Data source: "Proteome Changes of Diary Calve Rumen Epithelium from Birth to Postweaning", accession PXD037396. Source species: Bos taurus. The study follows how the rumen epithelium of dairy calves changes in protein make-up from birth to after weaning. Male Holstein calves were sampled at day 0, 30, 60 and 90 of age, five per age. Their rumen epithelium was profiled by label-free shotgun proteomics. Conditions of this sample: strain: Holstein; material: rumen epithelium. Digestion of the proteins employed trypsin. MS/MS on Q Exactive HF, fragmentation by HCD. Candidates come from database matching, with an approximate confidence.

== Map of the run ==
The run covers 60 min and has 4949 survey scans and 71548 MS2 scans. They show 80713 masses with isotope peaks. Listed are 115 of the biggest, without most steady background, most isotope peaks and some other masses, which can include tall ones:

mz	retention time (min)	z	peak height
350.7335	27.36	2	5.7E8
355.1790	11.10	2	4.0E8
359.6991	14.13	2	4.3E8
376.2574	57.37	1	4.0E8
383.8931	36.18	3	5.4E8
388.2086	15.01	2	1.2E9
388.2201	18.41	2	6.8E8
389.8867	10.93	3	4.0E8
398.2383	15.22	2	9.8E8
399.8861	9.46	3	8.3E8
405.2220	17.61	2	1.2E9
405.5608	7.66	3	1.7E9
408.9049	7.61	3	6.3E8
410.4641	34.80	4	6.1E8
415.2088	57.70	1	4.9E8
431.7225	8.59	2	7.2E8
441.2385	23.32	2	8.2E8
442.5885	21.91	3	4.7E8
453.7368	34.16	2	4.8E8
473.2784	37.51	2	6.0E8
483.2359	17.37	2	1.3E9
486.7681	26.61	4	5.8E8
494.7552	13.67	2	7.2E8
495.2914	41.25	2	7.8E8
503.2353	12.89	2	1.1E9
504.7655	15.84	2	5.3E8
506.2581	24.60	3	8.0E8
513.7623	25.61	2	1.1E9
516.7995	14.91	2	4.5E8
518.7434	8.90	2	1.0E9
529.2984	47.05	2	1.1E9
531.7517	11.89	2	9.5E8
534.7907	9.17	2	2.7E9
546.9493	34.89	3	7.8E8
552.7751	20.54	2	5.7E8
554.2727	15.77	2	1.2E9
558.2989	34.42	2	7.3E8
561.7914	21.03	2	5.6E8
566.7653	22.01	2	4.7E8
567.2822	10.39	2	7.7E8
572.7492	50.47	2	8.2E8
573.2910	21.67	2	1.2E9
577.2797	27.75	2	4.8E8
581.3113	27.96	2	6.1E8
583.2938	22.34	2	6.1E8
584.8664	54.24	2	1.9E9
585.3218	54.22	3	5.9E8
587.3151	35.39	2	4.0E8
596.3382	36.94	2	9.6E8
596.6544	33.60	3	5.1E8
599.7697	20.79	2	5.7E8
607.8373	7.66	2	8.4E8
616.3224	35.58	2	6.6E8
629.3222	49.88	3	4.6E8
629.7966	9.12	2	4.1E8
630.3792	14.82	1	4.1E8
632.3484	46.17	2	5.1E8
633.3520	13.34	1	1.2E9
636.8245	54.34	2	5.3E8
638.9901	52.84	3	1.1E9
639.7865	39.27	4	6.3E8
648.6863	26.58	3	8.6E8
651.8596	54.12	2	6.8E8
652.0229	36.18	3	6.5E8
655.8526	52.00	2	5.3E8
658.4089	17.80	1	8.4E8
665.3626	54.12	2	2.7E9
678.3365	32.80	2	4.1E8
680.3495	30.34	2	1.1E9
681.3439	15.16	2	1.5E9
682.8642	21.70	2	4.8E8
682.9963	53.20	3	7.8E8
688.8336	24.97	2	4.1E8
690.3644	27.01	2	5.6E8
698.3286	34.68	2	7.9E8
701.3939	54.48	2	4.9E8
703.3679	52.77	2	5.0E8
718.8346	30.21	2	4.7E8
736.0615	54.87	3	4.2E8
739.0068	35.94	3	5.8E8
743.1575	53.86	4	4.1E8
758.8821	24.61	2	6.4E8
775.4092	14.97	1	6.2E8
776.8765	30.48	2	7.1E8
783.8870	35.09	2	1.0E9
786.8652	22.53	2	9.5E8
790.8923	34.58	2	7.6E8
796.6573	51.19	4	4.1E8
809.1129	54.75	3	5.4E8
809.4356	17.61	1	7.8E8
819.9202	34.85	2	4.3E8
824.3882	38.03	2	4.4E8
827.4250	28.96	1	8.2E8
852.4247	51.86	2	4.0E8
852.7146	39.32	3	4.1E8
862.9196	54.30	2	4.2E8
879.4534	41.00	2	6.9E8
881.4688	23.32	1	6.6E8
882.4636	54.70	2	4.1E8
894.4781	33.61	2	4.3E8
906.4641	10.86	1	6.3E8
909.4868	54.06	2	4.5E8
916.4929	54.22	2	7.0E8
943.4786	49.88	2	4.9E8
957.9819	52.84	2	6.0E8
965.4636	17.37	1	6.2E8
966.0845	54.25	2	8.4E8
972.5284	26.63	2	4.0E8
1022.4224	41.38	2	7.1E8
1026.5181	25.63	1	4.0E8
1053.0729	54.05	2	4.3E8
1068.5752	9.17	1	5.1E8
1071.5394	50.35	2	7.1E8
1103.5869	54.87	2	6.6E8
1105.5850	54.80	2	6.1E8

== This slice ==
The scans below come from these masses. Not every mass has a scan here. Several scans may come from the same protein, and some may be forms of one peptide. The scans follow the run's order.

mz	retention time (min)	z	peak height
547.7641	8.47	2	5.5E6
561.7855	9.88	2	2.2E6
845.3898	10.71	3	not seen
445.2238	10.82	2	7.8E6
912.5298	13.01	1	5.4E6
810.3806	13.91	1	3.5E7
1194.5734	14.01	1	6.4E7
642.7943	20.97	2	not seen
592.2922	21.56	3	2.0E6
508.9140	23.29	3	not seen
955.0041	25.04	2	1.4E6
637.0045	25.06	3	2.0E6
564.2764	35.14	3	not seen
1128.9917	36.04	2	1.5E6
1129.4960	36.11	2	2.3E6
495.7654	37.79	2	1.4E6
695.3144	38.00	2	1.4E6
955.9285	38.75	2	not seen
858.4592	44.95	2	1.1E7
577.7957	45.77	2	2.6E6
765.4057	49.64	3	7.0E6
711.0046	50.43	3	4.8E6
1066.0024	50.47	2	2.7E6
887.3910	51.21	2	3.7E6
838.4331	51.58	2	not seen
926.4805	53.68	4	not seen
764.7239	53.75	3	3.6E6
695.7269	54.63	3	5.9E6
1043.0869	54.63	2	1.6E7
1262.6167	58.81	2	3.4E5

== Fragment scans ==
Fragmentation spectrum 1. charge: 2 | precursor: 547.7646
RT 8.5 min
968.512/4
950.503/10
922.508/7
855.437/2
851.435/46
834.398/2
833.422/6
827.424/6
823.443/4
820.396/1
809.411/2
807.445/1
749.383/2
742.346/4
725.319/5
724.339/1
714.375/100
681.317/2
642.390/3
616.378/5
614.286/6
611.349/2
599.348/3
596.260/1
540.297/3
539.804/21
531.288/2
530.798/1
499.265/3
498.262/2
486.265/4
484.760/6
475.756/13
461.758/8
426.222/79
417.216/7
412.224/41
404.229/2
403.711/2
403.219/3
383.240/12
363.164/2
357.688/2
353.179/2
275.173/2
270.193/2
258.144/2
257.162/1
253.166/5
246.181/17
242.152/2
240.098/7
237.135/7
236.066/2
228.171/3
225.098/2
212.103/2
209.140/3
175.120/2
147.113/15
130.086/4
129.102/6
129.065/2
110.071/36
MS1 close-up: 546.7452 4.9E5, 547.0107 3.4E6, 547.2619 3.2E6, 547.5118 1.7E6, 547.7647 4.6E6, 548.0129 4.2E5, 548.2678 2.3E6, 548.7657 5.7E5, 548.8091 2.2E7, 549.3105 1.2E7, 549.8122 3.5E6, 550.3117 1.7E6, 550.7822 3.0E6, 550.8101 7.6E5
Hits:
  [-17.0265]-QQLNESHQK, 99%
Source protein: A-kinase anchoring protein 9 (AKAP9, A0A3Q1MK49)
Annotated peaks: 110.07: imm(H) | 129.10: y1-H2O | 130.09: y1-NH3 | 147.11: y1 | 212.10: a2 | 240.10: b2 | 257.16: y2-H2O | 258.14: y2-NH3 | 275.17: y2 | 353.18: b3 | 363.16: y6-NH3^2 | 412.22: y3 | 499.27: y4 | 596.26: b5 | 724.34: y6-H2O | 725.32: y6-NH3 | 742.35: y6 | 855.44: y7

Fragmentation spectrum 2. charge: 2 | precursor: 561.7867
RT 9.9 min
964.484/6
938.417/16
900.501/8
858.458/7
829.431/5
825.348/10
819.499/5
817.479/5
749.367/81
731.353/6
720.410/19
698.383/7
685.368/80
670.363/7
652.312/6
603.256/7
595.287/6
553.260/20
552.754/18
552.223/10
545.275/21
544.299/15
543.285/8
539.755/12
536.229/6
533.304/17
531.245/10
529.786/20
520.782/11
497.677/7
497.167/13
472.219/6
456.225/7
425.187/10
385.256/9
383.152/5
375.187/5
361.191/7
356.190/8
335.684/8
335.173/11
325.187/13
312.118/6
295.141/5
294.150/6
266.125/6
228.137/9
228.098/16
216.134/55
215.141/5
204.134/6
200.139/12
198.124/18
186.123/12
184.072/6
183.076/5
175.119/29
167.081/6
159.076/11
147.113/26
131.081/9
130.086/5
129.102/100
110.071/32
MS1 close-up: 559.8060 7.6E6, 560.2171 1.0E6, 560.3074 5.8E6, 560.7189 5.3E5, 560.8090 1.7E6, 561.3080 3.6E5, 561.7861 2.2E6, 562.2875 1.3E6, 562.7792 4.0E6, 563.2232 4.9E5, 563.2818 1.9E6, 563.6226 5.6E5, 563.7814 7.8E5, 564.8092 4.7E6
Hits:
  GTSKPVQMM[+15.9949]K, 95%
Source protein: Serpin domain-containing protein (LOC519132, A0AAA9SCI0)
Annotated peaks: 129.10: y1-H2O | 130.09: y1-NH3 | 131.08: a2 | 147.11: y1 | 159.08: b2 | 228.10: b3-H2O | 294.15: y2 | 325.19: internal PVQ | 356.19: b4-H2O | 361.19: y3-CH4SO | 375.19: y6^2 | 425.19: y3 | 456.23: internal PVQM | 529.79: prec-CH4SO^2 | 536.23: y4-NH3 | 652.31: y5 | 685.37: y6-CH4SO | 698.38: b7 | 749.37: y6 | 829.43: b8 | 900.50: y8-CH4SO | 964.48: y8

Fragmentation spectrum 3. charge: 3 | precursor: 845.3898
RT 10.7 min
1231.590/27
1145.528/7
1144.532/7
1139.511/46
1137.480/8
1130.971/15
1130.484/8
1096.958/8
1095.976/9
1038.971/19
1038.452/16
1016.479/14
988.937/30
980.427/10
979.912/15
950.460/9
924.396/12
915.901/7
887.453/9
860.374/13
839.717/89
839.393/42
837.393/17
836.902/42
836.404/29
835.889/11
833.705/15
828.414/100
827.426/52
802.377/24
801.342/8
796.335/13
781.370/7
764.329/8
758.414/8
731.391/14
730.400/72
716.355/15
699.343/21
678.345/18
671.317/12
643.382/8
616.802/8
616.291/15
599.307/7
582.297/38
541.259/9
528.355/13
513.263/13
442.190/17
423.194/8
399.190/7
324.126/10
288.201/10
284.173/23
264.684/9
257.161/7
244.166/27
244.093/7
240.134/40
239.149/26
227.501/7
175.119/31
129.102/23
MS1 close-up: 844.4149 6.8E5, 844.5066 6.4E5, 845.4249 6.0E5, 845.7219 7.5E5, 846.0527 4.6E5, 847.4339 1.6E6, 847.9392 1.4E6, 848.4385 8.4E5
Hits:
  QKSDVEEDGDTVSQEEDDRKPK, 99%
Source protein: Calnexin (CANX, A7Z066)
Annotated peaks: 129.10: y1-H2O | 239.15: b2-H2O | 240.13: b2-NH3 | 244.17: y2 | 257.16: b2 | 264.68: y4^2 | 442.19: b4-NH3 | 528.36: y4 | 541.26: b5-NH3 | 616.29: y10^2 | 643.38: y5 | 716.36: y12^2 | 758.41: y6 | 802.38: y14^2 | 839.39: prec-H2O^3 | 839.72: prec-NH3^3 | 887.45: y7 | 915.90: y16-NH3^2 | 980.43: y17-NH3^2 | 988.94: y17^2 | 1038.45: y18^2 | 1095.98: y19^2 | 1130.48: y20-H2O^2 | 1130.97: y20-NH3^2 | 1137.48: b20-NH3^2 | 1139.51: y20^2 | 1231.59: y10

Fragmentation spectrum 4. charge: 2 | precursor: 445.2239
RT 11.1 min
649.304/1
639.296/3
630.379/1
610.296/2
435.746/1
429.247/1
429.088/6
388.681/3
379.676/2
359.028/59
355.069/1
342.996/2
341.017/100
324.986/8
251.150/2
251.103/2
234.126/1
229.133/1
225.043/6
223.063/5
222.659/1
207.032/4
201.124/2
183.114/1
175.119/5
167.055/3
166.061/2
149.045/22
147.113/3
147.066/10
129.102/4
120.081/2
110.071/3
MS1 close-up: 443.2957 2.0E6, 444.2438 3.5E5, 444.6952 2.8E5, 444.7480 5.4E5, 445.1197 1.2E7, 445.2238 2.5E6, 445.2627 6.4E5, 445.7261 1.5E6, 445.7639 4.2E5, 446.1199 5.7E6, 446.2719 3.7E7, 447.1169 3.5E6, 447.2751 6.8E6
Hits:
  IHTDFEK, 90%
Source protein: Obg-like ATPase 1 (OLA1, Q2HJ33)
Annotated peaks: 110.07: imm(H) | 120.08: imm(F) | 129.10: y1-H2O | 147.11: y1 | 251.15: b2 | 379.68: y6-H2O^2 | 388.68: y6^2 | 639.30: y5

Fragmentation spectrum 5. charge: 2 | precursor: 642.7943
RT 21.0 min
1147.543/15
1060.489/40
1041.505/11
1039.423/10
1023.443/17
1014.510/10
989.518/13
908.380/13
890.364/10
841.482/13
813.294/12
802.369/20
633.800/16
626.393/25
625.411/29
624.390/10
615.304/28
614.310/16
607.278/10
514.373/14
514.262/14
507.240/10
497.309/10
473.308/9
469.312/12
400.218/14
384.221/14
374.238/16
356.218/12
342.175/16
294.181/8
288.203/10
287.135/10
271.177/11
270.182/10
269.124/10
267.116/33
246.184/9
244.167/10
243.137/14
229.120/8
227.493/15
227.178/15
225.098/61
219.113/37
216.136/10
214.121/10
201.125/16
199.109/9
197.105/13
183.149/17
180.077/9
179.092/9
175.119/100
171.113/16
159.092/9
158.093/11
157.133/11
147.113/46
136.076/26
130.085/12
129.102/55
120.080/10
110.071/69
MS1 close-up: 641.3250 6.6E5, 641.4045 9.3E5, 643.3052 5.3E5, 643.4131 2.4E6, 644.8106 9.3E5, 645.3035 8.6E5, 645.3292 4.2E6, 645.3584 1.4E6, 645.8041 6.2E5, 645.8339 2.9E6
Hits:
  HSPENLDDMVK, 99%
Source protein: Complex I assembly factor ACAD9, mitochondrial (ACAD9, A0A3Q1MP25)
Annotated peaks: 110.07: imm(H) | 129.10: y1-H2O | 130.09: y1-NH3 | 147.11: y1 | 197.11: a2 | 225.10: b2 | 246.18: y2 | 607.28: y5 | 633.80: prec-H2O^2 | 890.36: b8-H2O | 908.38: b8 | 1039.42: b9 | 1060.49: y9 | 1147.54: y10

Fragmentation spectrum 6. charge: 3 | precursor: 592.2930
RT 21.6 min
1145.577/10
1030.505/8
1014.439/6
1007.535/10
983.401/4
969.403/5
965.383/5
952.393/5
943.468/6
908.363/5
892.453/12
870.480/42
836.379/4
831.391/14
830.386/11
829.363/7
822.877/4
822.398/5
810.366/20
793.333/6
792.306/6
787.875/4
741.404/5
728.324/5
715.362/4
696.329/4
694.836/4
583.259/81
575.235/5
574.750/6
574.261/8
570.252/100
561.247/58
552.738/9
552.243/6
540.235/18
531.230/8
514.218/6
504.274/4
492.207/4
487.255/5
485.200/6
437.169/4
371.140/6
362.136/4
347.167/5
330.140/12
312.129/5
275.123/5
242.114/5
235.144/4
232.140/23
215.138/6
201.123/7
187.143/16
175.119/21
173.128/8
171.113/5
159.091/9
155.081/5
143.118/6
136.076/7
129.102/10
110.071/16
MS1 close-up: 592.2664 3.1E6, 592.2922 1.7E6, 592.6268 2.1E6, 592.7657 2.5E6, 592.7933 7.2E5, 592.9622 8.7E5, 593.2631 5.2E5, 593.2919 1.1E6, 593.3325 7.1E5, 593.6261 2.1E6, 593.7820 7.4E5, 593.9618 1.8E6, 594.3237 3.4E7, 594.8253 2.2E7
Hits:
  ISWEDHHPTLQQQR, 99%
Source protein: Polyunsaturated fatty acid lipoxygenase ALOX15 (ALOX15B, F1MXW0)
Annotated peaks: 110.07: imm(H) | 159.09: imm(W) | 173.13: a2 | 175.12: y1 | 201.12: b2 | 504.27: y8^2 | 552.24: b9^2 | 694.84: y11^2 | 787.88: y12^2 | 822.88: y13-NH3^2 | 831.39: y13^2 | 870.48: y7 | 1007.54: y8
Probably co-isolated: GPSLDVEGPDAK/2 at m/z 592.79, with 155.08: b2 | 242.11: b3 | 715.36: y7 | 830.39: y8 | 943.47: y9 | 1030.51: y10

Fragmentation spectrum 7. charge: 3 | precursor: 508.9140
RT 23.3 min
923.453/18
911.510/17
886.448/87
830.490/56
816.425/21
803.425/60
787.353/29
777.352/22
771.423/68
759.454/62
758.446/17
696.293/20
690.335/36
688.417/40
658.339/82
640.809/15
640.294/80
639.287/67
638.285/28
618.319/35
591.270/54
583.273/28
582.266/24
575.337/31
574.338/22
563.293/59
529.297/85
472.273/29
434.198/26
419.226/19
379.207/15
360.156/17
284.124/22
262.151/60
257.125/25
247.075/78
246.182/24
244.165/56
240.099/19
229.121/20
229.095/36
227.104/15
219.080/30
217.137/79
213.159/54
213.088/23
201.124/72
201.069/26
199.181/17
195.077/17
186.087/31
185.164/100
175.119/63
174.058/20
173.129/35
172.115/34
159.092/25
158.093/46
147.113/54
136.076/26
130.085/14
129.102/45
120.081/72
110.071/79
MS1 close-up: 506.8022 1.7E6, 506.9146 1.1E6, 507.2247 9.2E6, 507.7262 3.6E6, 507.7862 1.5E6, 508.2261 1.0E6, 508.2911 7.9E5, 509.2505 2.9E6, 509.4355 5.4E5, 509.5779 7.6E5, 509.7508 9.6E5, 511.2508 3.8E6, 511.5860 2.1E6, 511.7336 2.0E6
Hits:
  MIDIEAC[+57.0215]AHTVHK, 45%
Source protein: Cystathionine gamma-lyase (CTH, Q58DW2), if the peptide is right
Annotated peaks: 110.07: imm(H) | 129.10: y1-H2O | 130.09: y1-NH3 | 147.11: y1 | 217.14: a2 | 360.16: b3 | 640.81: y11^2 | 923.45: y8

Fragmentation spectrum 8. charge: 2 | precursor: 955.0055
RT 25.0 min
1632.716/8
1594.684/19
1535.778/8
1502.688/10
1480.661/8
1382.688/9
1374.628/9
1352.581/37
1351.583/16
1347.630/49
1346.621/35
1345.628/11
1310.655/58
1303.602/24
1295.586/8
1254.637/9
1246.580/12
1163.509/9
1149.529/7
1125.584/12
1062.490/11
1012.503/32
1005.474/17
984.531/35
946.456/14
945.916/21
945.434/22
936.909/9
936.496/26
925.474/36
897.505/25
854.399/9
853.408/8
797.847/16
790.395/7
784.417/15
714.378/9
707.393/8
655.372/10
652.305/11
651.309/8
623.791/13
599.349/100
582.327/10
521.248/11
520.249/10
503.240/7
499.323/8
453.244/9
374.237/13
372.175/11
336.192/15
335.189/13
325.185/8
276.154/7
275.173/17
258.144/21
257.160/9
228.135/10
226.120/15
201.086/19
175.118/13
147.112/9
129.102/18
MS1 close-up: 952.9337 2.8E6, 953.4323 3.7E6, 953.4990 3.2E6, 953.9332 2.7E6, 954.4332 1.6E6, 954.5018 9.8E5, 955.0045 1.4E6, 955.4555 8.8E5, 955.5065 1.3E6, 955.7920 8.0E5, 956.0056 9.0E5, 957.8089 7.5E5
Hits:
  KVGELQELSPNDPQVQK, 99%
Source protein: Cystatin E/M (CST6, Q5DPW9)
Annotated peaks: 129.10: y1-H2O | 147.11: y1 | 257.16: y2-H2O | 258.14: y2-NH3 | 275.17: y2 | 325.19: internal PQV | 374.24: y3 | 453.24: internal PQVQ | 582.33: y5-NH3 | 599.35: y5 | 651.31: internal PNDPQV | 655.37: b6 | 714.38: y6 | 784.42: b7 | 897.51: b8 | 925.47: y8 | 984.53: b9 | 1012.50: y9 | 1125.58: y10 | 1254.64: y11 | 1310.66: b12 | 1382.69: y12 | 1535.78: b14

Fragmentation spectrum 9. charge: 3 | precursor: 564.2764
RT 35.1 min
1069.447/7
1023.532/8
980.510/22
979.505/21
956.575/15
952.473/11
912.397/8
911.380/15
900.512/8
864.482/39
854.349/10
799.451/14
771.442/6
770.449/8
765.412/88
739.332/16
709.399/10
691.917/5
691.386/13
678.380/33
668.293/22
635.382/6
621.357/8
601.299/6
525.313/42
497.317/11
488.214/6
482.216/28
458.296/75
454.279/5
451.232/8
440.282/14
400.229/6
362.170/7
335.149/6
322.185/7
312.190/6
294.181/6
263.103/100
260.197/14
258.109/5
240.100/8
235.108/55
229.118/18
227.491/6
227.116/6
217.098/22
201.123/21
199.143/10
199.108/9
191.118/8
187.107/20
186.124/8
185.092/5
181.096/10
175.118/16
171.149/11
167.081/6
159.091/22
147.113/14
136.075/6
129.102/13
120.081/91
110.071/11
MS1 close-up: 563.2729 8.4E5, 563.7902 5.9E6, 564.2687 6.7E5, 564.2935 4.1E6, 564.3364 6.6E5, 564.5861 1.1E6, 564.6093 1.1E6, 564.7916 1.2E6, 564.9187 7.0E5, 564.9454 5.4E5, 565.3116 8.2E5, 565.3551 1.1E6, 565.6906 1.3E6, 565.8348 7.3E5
Hits:
  SRPLAPSAGDAWFC[+57.0215]R, 99%
Source protein: Polyunsaturated fatty acid lipoxygenase ALOX15 (ALOX15B, F1MXW0)
Annotated peaks: 120.08: imm(F) | 159.09: imm(W) | 175.12: y1 | 227.12: b2-NH3 | 335.15: y2 | 454.28: b4 | 482.22: y3 | 497.32: a5 | 525.31: b5 | 668.29: y4 | 691.39: b7-H2O | 709.40: b7 | 739.33: y5 | 854.35: y6 | 911.38: y7 | 952.47: b10 | 1069.45: y9

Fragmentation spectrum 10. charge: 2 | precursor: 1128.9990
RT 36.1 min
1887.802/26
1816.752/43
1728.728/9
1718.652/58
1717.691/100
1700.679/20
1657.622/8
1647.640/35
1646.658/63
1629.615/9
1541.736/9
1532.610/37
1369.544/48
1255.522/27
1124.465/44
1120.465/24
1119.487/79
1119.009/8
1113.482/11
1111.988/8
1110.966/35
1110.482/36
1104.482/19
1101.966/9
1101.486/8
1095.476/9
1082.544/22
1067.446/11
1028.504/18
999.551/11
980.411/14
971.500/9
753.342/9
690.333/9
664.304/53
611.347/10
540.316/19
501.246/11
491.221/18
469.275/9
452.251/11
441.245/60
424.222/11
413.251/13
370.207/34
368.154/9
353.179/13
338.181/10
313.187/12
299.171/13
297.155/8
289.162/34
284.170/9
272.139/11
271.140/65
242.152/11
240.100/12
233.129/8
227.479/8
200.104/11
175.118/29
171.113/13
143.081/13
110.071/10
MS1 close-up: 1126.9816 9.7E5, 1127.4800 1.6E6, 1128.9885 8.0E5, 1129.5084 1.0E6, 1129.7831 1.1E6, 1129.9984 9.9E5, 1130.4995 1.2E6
Hits:
  AAQVAVANYNMGSNSDYYYR, 99%
Source protein: Cystatin E/M (CST6, Q5DPW9)
Annotated peaks: 143.08: b2 | 171.11: internal VA | 175.12: y1 | 200.10: internal AQ | 271.14: b3 | 299.17: internal AQV | 338.18: y2 | 353.18: b4-NH3 | 370.21: b4 | 413.25: a5 | 424.22: b5-NH3 | 441.25: b5 | 501.25: y3 | 540.32: b6 | 611.35: b7 | 664.30: y4 | 980.41: y7 | 1067.45: y8 | 1124.47: y9 | 1255.52: y10 | 1369.54: y11 | 1532.61: y12 | 1629.62: y13-NH3 | 1646.66: y13 | 1700.68: y14-NH3 | 1717.69: y14 | 1816.75: y15 | 1887.80: y16

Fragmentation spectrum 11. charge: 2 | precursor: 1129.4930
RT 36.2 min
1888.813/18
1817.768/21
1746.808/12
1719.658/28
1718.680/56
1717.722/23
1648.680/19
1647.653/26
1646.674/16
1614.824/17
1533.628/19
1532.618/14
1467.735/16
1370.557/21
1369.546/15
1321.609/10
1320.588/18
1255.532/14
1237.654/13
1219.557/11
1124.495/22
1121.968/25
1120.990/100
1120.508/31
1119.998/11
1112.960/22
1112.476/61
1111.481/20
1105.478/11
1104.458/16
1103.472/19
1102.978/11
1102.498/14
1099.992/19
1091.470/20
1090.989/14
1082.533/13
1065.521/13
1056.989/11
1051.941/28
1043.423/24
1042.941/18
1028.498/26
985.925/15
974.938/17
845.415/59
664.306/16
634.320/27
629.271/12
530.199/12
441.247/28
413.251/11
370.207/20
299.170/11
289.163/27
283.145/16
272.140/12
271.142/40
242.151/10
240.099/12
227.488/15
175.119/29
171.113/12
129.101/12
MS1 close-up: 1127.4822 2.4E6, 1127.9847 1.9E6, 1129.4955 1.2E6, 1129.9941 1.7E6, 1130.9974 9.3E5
Compared with scan 10, the neutral mass is about 0.99 Da heavier. Recurring here: scan 10's b3, b4, b5, y1, y4, y11 and y12. Moved by the same mass: scan 10's y13 to 1647.65, y14 to 1718.68, y15 to 1817.77, y16 to 1888.81.
Hits:
  AAQVAVAN[+0.9840]YNMGSNSDYYYR, 90%
Source protein: Cystatin E/M (CST6, Q5DPW9)
Annotated peaks: 175.12: y1 | 242.15: internal AVA | 271.14: b3 | 299.17: internal AQV | 370.21: b4 | 413.25: a5 | 441.25: b5 | 664.31: y4 | 985.93: y17-NH3^2 | 1120.51: prec-H2O^2 | 1120.99: prec-NH3^2 | 1369.55: y11 | 1370.56: y11+i | 1532.62: y12 | 1533.63: y12+i | 1647.65: y13 | 1718.68: y14 | 1817.77: y15 | 1888.81: y16

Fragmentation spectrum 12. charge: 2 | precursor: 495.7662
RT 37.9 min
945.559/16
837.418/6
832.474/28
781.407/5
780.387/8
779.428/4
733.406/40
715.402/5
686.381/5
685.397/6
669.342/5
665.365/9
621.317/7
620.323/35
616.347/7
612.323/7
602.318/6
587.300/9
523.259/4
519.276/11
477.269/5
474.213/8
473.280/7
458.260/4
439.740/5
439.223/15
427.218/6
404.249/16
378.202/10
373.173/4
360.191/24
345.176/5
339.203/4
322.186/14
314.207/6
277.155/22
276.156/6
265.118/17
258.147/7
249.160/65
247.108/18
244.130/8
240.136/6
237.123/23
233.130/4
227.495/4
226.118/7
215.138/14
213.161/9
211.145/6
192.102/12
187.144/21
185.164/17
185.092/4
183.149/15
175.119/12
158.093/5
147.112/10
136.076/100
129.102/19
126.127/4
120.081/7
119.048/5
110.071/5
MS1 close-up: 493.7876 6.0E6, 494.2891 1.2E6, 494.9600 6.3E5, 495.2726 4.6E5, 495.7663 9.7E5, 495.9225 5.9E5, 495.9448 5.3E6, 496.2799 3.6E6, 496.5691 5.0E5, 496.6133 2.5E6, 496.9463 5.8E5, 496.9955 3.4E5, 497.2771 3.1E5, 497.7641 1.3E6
Hits:
  TYIPGWPR picked at isotope +1, 45%
Source protein: Polyunsaturated fatty acid lipoxygenase ALOX15 (ALOX15B, F1MXW0), if the peptide is right
Annotated peaks: 136.08: imm(Y) | 158.09: y1-NH3 | 175.12: y1 | 237.12: a2 | 247.11: b2-H2O | 265.12: b2 | 360.19: b3-H2O | 378.20: b3 | 612.32: y5

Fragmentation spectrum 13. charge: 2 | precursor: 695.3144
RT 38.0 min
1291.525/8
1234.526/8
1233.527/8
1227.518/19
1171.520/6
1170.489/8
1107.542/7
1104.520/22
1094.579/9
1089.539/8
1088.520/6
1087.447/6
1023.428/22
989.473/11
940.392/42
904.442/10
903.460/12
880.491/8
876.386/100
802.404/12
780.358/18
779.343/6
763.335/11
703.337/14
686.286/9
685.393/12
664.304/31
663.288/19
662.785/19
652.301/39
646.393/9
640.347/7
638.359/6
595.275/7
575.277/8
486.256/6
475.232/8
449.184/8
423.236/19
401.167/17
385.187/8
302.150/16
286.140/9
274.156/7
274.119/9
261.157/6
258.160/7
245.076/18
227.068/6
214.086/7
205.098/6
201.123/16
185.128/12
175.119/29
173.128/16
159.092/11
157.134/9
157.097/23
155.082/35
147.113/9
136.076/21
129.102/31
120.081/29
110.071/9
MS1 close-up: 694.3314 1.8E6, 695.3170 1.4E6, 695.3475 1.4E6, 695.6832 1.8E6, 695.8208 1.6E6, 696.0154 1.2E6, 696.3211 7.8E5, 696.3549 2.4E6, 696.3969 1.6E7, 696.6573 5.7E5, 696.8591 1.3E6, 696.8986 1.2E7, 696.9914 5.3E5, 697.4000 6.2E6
Hits:
  GVEDIPDYYYR, 99%
Source protein: Polyunsaturated fatty acid lipoxygenase ALOX15 (ALOX15B, F1MXW0)
Annotated peaks: 129.10: a2 | 136.08: imm(Y) | 157.10: b2 | 175.12: y1 | 286.14: b3 | 401.17: b4 | 664.30: y4 | 779.34: y5 | 876.39: y6 | 989.47: y7 | 1233.53: y9 | 1234.53: y9+i

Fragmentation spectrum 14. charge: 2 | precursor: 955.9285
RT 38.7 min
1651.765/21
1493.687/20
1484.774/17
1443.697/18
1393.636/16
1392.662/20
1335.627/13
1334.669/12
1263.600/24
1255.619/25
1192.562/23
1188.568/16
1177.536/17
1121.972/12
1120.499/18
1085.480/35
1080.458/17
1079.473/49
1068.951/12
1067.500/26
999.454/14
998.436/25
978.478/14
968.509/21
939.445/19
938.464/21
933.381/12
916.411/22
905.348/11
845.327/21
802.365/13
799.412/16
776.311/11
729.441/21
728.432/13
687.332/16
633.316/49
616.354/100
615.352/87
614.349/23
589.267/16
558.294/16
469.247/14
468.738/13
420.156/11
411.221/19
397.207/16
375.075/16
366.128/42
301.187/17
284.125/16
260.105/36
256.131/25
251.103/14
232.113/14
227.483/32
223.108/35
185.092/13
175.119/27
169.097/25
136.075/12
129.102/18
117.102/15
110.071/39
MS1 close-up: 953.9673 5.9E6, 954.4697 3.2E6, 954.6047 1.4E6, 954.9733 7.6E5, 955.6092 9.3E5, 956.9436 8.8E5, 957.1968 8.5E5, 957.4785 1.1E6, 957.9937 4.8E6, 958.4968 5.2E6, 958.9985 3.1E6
Hits:
  VC[+57.0215]SATEAIYNDEFYTK, 99%
Source protein: Ubiquitin-like modifier-activating enzyme 6 (UBA6, F1ME38)
Annotated peaks: 129.10: y1-H2O | 136.08: imm(Y) | 232.11: a2 | 260.11: b2 | 411.22: y3 | 558.29: y4 | 687.33: y5 | 802.37: y6 | 916.41: y7 | 1079.47: y8 | 1192.56: y9 | 1263.60: y10 | 1493.69: y12 | 1651.77: y14

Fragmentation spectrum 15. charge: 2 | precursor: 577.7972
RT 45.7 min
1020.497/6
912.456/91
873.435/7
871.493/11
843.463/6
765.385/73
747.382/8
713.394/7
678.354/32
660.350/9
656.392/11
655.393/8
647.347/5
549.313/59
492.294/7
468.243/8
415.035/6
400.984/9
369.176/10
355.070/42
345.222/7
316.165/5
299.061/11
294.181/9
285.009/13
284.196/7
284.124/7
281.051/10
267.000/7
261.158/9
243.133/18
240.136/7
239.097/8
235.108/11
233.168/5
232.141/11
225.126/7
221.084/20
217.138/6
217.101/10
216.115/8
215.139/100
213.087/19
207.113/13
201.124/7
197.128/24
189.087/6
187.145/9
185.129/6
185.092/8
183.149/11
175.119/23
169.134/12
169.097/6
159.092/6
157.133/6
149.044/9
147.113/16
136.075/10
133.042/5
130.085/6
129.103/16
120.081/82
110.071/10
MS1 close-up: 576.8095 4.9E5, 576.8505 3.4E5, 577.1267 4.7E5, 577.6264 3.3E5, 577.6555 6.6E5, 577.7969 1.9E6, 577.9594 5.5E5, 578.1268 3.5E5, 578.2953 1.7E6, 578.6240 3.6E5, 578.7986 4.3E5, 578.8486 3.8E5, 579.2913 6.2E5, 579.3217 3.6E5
Hits:
  EIFSEGFLGR, 99%
Source protein: Polyunsaturated fatty acid lipoxygenase ALOX15 (ALOX15B, F1MXW0)
Annotated peaks: 120.08: imm(F) | 175.12: y1 | 207.11: internal FS-CO | 215.14: a2 | 225.13: b2-H2O | 232.14: y2 | 235.11: internal FS | 243.13: b2 | 261.16: internal IF | 345.22: y3 | 492.29: y4 | 549.31: y5 | 660.35: y6-H2O | 678.35: y6 | 747.38: y7-H2O | 765.39: y7 | 912.46: y8

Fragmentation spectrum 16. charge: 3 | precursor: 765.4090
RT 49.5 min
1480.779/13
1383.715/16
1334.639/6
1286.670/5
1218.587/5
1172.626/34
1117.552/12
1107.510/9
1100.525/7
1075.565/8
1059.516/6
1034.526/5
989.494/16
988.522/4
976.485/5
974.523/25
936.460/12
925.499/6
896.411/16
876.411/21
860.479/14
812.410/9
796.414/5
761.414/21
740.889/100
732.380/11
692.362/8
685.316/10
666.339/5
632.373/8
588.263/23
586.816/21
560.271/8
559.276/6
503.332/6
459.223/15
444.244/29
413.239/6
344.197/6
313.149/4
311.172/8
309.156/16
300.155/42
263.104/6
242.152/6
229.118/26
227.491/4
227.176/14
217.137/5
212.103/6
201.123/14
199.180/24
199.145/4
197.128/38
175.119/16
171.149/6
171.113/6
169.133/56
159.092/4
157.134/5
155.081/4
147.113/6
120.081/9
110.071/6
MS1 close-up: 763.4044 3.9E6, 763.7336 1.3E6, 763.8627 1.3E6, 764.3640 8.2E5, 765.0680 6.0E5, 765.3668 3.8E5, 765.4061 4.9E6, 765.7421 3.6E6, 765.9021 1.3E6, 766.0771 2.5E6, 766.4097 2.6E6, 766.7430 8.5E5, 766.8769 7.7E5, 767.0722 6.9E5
Hits:
  ILPVFDEPPNPTNVEESLKR, 99%
Source protein: Tropomodulin 3 (TMOD3, A0AAA9RRS3)
Annotated peaks: 120.08: imm(F) | 169.13: internal PV-CO | 175.12: y1 | 197.13: internal PV | 199.18: a2 | 201.12: internal SL | 212.10: internal PN | 227.18: b2 | 229.12: internal VE | 263.10: internal FD | 309.16: internal PPN | 313.15: internal NPT | 344.20: internal PVF | 459.22: internal PVFD | 503.33: y4 | 586.82: y10^2 | 588.26: internal PVFDE | 632.37: y5 | 685.32: internal PVFDEP | 692.36: y12^2 | 732.38: y13-NH3^2 | 740.89: y13^2 | 761.41: y6 | 796.41: b7-H2O | 860.48: y7 | 936.46: y16^2 | 974.52: y8 | 1034.53: y18^2 | 1075.57: y9 | 1172.63: y10 | 1286.67: y11 | 1383.72: y12 | 1480.78: y13

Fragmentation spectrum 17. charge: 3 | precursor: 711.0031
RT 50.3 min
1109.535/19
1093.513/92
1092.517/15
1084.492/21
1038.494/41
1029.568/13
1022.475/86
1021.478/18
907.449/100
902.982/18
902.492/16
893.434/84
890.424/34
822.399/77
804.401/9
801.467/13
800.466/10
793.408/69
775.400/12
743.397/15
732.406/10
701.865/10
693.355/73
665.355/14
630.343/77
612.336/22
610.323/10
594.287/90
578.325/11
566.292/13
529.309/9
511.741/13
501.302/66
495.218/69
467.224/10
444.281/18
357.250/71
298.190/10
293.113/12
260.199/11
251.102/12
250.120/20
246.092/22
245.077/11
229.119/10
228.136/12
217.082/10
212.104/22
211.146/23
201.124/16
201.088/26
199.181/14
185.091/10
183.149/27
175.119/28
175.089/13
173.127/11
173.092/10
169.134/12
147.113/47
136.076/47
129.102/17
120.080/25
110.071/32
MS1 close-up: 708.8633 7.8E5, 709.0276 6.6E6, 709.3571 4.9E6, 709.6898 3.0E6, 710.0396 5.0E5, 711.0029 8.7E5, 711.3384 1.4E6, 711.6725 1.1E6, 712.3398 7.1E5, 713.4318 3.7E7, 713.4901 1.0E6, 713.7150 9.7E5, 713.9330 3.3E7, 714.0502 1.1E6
Hits:
  DELHVVEAEAMNYEGSPIK, 99%
Source protein: Nucleophosmin (NPM1, Q3T160)
Annotated peaks: 110.07: imm(H) | 129.10: y1-H2O | 136.08: imm(Y) | 147.11: y1 | 173.09: internal EA-CO | 183.15: internal PI-CO | 185.09: internal SP | 201.09: internal EA | 201.12: internal VE-CO | 211.15: internal PI | 217.08: a2 | 229.12: internal VE | 245.08: b2 | 246.09: internal MN | 260.20: y2 | 293.11: internal YE | 357.25: y3 | 444.28: y4 | 467.22: a4 | 495.22: b4 | 501.30: y5 | 511.74: b9^2 | 566.29: a5 | 594.29: b5 | 612.34: y6-H2O | 630.34: y6 | 693.36: b6 | 775.40: y7-H2O | 793.41: y7 | 822.40: b7 | 890.42: y8-NH3 | 893.43: b8 | 907.45: y8 | 1022.48: b9 | 1038.49: y9 | 1093.51: b10 | 1109.54: y10

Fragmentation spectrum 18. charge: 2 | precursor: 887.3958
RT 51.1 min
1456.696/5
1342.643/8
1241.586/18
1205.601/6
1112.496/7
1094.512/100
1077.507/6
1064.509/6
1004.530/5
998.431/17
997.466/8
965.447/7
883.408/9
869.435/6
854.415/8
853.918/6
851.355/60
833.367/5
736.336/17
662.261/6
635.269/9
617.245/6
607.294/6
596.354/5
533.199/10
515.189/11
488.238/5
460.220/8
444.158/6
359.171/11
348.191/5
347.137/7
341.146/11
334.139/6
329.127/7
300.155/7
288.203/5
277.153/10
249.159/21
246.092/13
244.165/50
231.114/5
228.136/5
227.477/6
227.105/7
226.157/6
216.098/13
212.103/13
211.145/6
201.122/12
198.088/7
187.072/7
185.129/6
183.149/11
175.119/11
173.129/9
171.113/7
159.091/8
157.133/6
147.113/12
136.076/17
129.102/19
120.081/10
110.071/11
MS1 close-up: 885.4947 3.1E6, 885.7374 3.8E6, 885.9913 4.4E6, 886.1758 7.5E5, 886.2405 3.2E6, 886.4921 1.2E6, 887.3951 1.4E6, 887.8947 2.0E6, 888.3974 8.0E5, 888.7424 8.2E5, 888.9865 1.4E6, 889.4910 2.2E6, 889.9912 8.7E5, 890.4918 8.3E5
Hits:
  ADMNTFPNFTFEDPK, 99%
Source protein: ATP synthase peripheral stalk subunit F6, mitochondrial (ATP5PF, P02721)
Annotated peaks: 120.08: imm(F) | 129.10: y1-H2O | 147.11: y1 | 187.07: b2 | 226.16: y2-H2O | 244.17: y2 | 329.13: internal MNT-H2O | 347.14: internal MNT | 359.17: internal FPN | 460.22: internal NTFP | 488.24: y4 | 515.19: b5-H2O | 533.20: b5 | 662.26: b6-H2O | 736.34: internal PNFTFE | 883.41: y7 | 997.47: y8 | 1077.51: y9-NH3 | 1094.51: y9 | 1241.59: y10 | 1342.64: y11 | 1456.70: y12

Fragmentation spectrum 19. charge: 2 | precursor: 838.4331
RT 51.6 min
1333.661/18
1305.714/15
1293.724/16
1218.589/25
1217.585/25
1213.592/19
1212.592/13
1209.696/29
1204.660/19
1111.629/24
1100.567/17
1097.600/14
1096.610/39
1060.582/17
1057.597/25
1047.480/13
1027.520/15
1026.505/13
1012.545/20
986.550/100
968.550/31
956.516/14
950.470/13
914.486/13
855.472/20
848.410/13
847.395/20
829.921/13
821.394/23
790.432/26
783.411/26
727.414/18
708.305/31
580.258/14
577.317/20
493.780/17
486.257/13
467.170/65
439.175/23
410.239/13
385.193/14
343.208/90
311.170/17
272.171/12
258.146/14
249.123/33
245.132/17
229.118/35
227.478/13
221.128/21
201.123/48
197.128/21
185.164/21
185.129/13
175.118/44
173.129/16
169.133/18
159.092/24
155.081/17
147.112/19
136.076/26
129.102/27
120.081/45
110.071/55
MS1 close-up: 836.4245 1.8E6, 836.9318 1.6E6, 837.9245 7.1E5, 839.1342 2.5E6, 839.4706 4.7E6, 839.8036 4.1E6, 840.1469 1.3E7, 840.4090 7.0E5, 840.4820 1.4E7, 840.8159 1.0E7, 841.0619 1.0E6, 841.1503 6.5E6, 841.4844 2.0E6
Hits:
  C[+39.9949]SVHLQLQGLVDPAR, 70%
Source protein: Valine--tRNA ligase (VARS1, E1BLV6), if the peptide is right
Annotated peaks: 110.07: imm(H) | 175.12: y1 | 343.21: y3 | 439.18: a4 | 467.17: b4 | 580.26: b5 | 708.31: b6 | 727.41: y7 | 821.39: b7 | 829.92: prec-NH3^2 | 855.47: y8 | 968.55: y9 | 1096.61: y10 | 1209.70: y11 | 1333.66: b12

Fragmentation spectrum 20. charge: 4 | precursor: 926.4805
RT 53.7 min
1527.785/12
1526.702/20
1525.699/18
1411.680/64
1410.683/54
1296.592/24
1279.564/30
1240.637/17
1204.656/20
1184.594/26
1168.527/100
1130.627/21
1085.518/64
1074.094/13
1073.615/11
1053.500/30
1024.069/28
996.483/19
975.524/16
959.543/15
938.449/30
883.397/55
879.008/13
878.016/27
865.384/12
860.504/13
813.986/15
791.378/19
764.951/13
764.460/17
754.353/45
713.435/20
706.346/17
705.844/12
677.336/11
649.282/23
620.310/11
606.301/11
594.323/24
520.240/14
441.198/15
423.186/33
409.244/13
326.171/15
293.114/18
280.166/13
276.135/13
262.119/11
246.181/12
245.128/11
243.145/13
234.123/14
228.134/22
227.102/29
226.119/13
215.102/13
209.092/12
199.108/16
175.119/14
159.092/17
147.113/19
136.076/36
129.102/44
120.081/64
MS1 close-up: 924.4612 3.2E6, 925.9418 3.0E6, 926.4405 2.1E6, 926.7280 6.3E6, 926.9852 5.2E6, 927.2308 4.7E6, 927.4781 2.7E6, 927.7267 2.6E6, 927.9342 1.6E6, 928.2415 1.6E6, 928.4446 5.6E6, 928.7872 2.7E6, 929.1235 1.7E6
Hits:
  LNKPFIFDTKPLIVQYEVNFQN[+0.9840]GIEC[+57.0215]GGAYVK, 99%
Source protein: Calnexin (CANX, A7Z066)
Annotated peaks: 120.08: imm(F) | 129.10: y1-H2O | 136.08: imm(Y) | 147.11: y1 | 228.13: b2 | 234.12: internal NF-CO | 243.15: internal NK | 245.13: internal PF | 246.18: y2 | 262.12: internal NF | 276.14: internal FQ | 293.11: internal YE | 409.24: y3 | 520.24: internal VQYE | 594.32: y6 | 620.31: internal PFIFD | 713.44: b6 | 754.35: y7 | 764.46: b13^2 | 813.99: b14^2 | 860.50: b7 | 865.38: y8-H2O | 878.02: b15^2 | 883.40: y8 | 959.54: b16^2 | 975.52: b8 | 996.48: y9 | 1024.07: b17^2 | 1053.50: y10 | 1073.62: b18^2 | 1130.63: b19^2 | 1168.53: y11 | 1204.66: b10 | 1279.56: y12-NH3 | 1296.59: y12

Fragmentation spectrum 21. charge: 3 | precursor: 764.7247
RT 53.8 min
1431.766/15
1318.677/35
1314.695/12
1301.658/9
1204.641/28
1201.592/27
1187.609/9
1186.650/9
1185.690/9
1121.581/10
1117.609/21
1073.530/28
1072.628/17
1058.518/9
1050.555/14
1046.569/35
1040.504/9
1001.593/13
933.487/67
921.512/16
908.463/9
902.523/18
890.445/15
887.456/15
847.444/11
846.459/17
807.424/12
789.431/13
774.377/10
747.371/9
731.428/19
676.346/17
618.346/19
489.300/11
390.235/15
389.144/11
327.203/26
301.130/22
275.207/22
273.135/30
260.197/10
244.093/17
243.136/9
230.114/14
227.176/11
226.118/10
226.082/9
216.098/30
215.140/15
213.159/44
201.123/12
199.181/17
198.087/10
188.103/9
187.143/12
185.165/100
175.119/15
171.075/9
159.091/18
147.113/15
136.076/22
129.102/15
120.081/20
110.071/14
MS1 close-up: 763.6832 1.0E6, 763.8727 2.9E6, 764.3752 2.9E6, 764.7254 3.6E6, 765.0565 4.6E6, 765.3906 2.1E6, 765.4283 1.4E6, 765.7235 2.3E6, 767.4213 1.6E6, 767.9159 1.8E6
Hits:
  LVNWSC[+57.0215]TLNSAISDIEVDKK, 99%
Source protein: Valine--tRNA ligase (VARS1, E1BLV6)
Annotated peaks: 129.10: y1-H2O | 147.11: y1 | 159.09: imm(W) | 185.17: a2 | 187.14: internal TL-CO | 201.12: internal IS | 213.16: b2 | 215.14: internal TL | 243.14: internal IE | 273.14: internal NW-CO | 275.21: y2 | 301.13: internal NW | 327.20: b3 | 390.24: y3 | 489.30: y4 | 618.35: y5 | 731.43: y6 | 846.46: y7 | 890.45: y16^2 | 933.49: y8 | 1040.50: y18^2 | 1046.57: y9 | 1073.53: b19^2 | 1117.61: y10 | 1187.61: y11-NH3 | 1204.64: y11 | 1301.66: y12-NH3 | 1318.68: y12 | 1431.77: y13

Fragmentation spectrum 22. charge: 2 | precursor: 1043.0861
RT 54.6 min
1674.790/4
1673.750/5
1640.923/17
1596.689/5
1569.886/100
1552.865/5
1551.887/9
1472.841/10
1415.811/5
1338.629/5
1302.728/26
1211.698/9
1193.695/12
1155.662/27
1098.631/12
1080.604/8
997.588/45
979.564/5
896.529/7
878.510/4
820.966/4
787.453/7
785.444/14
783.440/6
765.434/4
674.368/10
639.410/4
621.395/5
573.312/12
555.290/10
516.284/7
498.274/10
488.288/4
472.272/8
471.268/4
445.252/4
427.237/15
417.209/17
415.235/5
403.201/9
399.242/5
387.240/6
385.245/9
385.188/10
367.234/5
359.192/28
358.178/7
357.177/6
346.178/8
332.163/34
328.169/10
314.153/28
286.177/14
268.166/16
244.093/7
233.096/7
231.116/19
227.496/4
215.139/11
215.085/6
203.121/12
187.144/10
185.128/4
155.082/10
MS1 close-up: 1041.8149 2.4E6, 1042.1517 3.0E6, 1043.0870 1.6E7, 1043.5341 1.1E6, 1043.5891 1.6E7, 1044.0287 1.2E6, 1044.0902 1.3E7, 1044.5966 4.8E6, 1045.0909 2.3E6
Hits:
  VMTIAPGLFGTPLLTTLPDK, 99%
Source protein: 3-hydroxyacyl-CoA dehydrogenase type-2 (HSD17B10, O02691)
Annotated peaks: 155.08: internal PG | 185.13: internal IA | 187.14: internal TI-CO | 203.12: a2 | 215.09: internal MT-H2O | 215.14: internal TI | 231.12: b2 | 233.10: internal MT | 268.17: internal PGL | 286.18: internal TIA | 314.15: b3-H2O | 328.17: internal MTI-H2O | 332.16: b3 | 346.18: internal MTI | 359.19: y3 | 415.24: internal PGLF | 427.24: b4-H2O | 445.25: b4 | 472.27: y4 | 488.29: a5 | 498.27: b5-H2O | 516.28: b5 | 639.41: internal PLLTTL | 674.37: y6 | 765.43: b8-H2O | 783.44: b8 | 785.44: y15^2 | 787.45: y7 | 820.97: y16^2 | 997.59: y9 | 1098.63: y10 | 1155.66: y11 | 1302.73: y12 | 1415.81: y13 | 1472.84: y14 | 1551.89: y15-H2O | 1552.87: y15-NH3 | 1569.89: y15 | 1640.92: y16

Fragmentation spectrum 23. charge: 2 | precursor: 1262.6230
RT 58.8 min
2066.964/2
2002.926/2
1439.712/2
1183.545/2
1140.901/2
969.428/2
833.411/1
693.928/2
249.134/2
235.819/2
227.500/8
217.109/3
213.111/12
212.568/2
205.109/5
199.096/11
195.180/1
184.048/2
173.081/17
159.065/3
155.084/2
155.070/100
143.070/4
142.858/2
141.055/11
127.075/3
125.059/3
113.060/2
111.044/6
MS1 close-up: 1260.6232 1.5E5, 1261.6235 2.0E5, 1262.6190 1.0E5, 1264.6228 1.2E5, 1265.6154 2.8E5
Hits: unassigned

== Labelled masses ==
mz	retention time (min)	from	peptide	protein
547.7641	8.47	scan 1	[-17.0265]-QQLNESHQK	AKAP9
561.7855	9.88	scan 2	GTSKPVQMM[+15.9949]K	Serpin domain-containing protein (A0AAA9SCI0)
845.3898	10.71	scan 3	QKSDVEEDGDTVSQEEDDRKPK	CANX
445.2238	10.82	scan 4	IHTDFEK	OLA1
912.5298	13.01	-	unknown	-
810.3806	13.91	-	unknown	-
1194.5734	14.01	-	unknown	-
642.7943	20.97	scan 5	HSPENLDDMVK	ACAD9
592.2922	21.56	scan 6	ISWEDHHPTLQQQR	ALOX15B
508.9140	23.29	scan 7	MIDIEAC[+57.0215]AHTVHK (only a guess)	CTH, if the peptide is right
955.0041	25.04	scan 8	KVGELQELSPNDPQVQK	CST6
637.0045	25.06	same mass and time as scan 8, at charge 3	KVGELQELSPNDPQVQK	CST6
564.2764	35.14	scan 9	SRPLAPSAGDAWFC[+57.0215]R	ALOX15B
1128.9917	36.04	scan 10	AAQVAVANYNMGSNSDYYYR	CST6
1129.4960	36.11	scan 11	AAQVAVAN[+0.9840]YNMGSNSDYYYR	CST6
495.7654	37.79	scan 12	TYIPGWPR picked at isotope +1 (only a guess)	ALOX15B, if the peptide is right
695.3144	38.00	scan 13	GVEDIPDYYYR	ALOX15B
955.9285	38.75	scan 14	VC[+57.0215]SATEAIYNDEFYTK	UBA6
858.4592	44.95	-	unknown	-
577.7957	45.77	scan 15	EIFSEGFLGR	ALOX15B
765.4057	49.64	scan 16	ILPVFDEPPNPTNVEESLKR	TMOD3
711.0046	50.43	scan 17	DELHVVEAEAMNYEGSPIK	NPM1
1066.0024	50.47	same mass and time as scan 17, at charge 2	DELHVVEAEAMNYEGSPIK	NPM1
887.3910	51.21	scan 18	ADMNTFPNFTFEDPK	ATP5PF
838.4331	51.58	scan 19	C[+39.9949]SVHLQLQGLVDPAR (uncertain)	VARS1, if the peptide is right
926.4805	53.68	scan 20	LNKPFIFDTKPLIVQYEVNFQN[+0.9840]GIEC[+57.0215]GGAYVK	CANX
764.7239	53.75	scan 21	LVNWSC[+57.0215]TLNSAISDIEVDKK	VARS1
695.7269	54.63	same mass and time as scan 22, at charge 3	VMTIAPGLFGTPLLTTLPDK	HSD17B10
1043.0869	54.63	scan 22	VMTIAPGLFGTPLLTTLPDK	HSD17B10
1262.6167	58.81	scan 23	unknown	-

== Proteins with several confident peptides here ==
- Scans 3 and 20: 2 peptides of Calnexin (CANX, A7Z066). These scans cover residues 136-167 and 553-574 of its 593 residues.
- Scans 6, 9, 13 and 15: 4 peptides of Polyunsaturated fatty acid lipoxygenase ALOX15 (ALOX15B, F1MXW0). These scans cover residues 77-91, 126-139, 465-475 and 515-524 of its 677 residues. Scan 12 may belong here too.
- Scans 8, 10 and 11: 2 peptides of Cystatin E/M (CST6, Q5DPW9). These scans cover residues 34-70 of its 149 residues.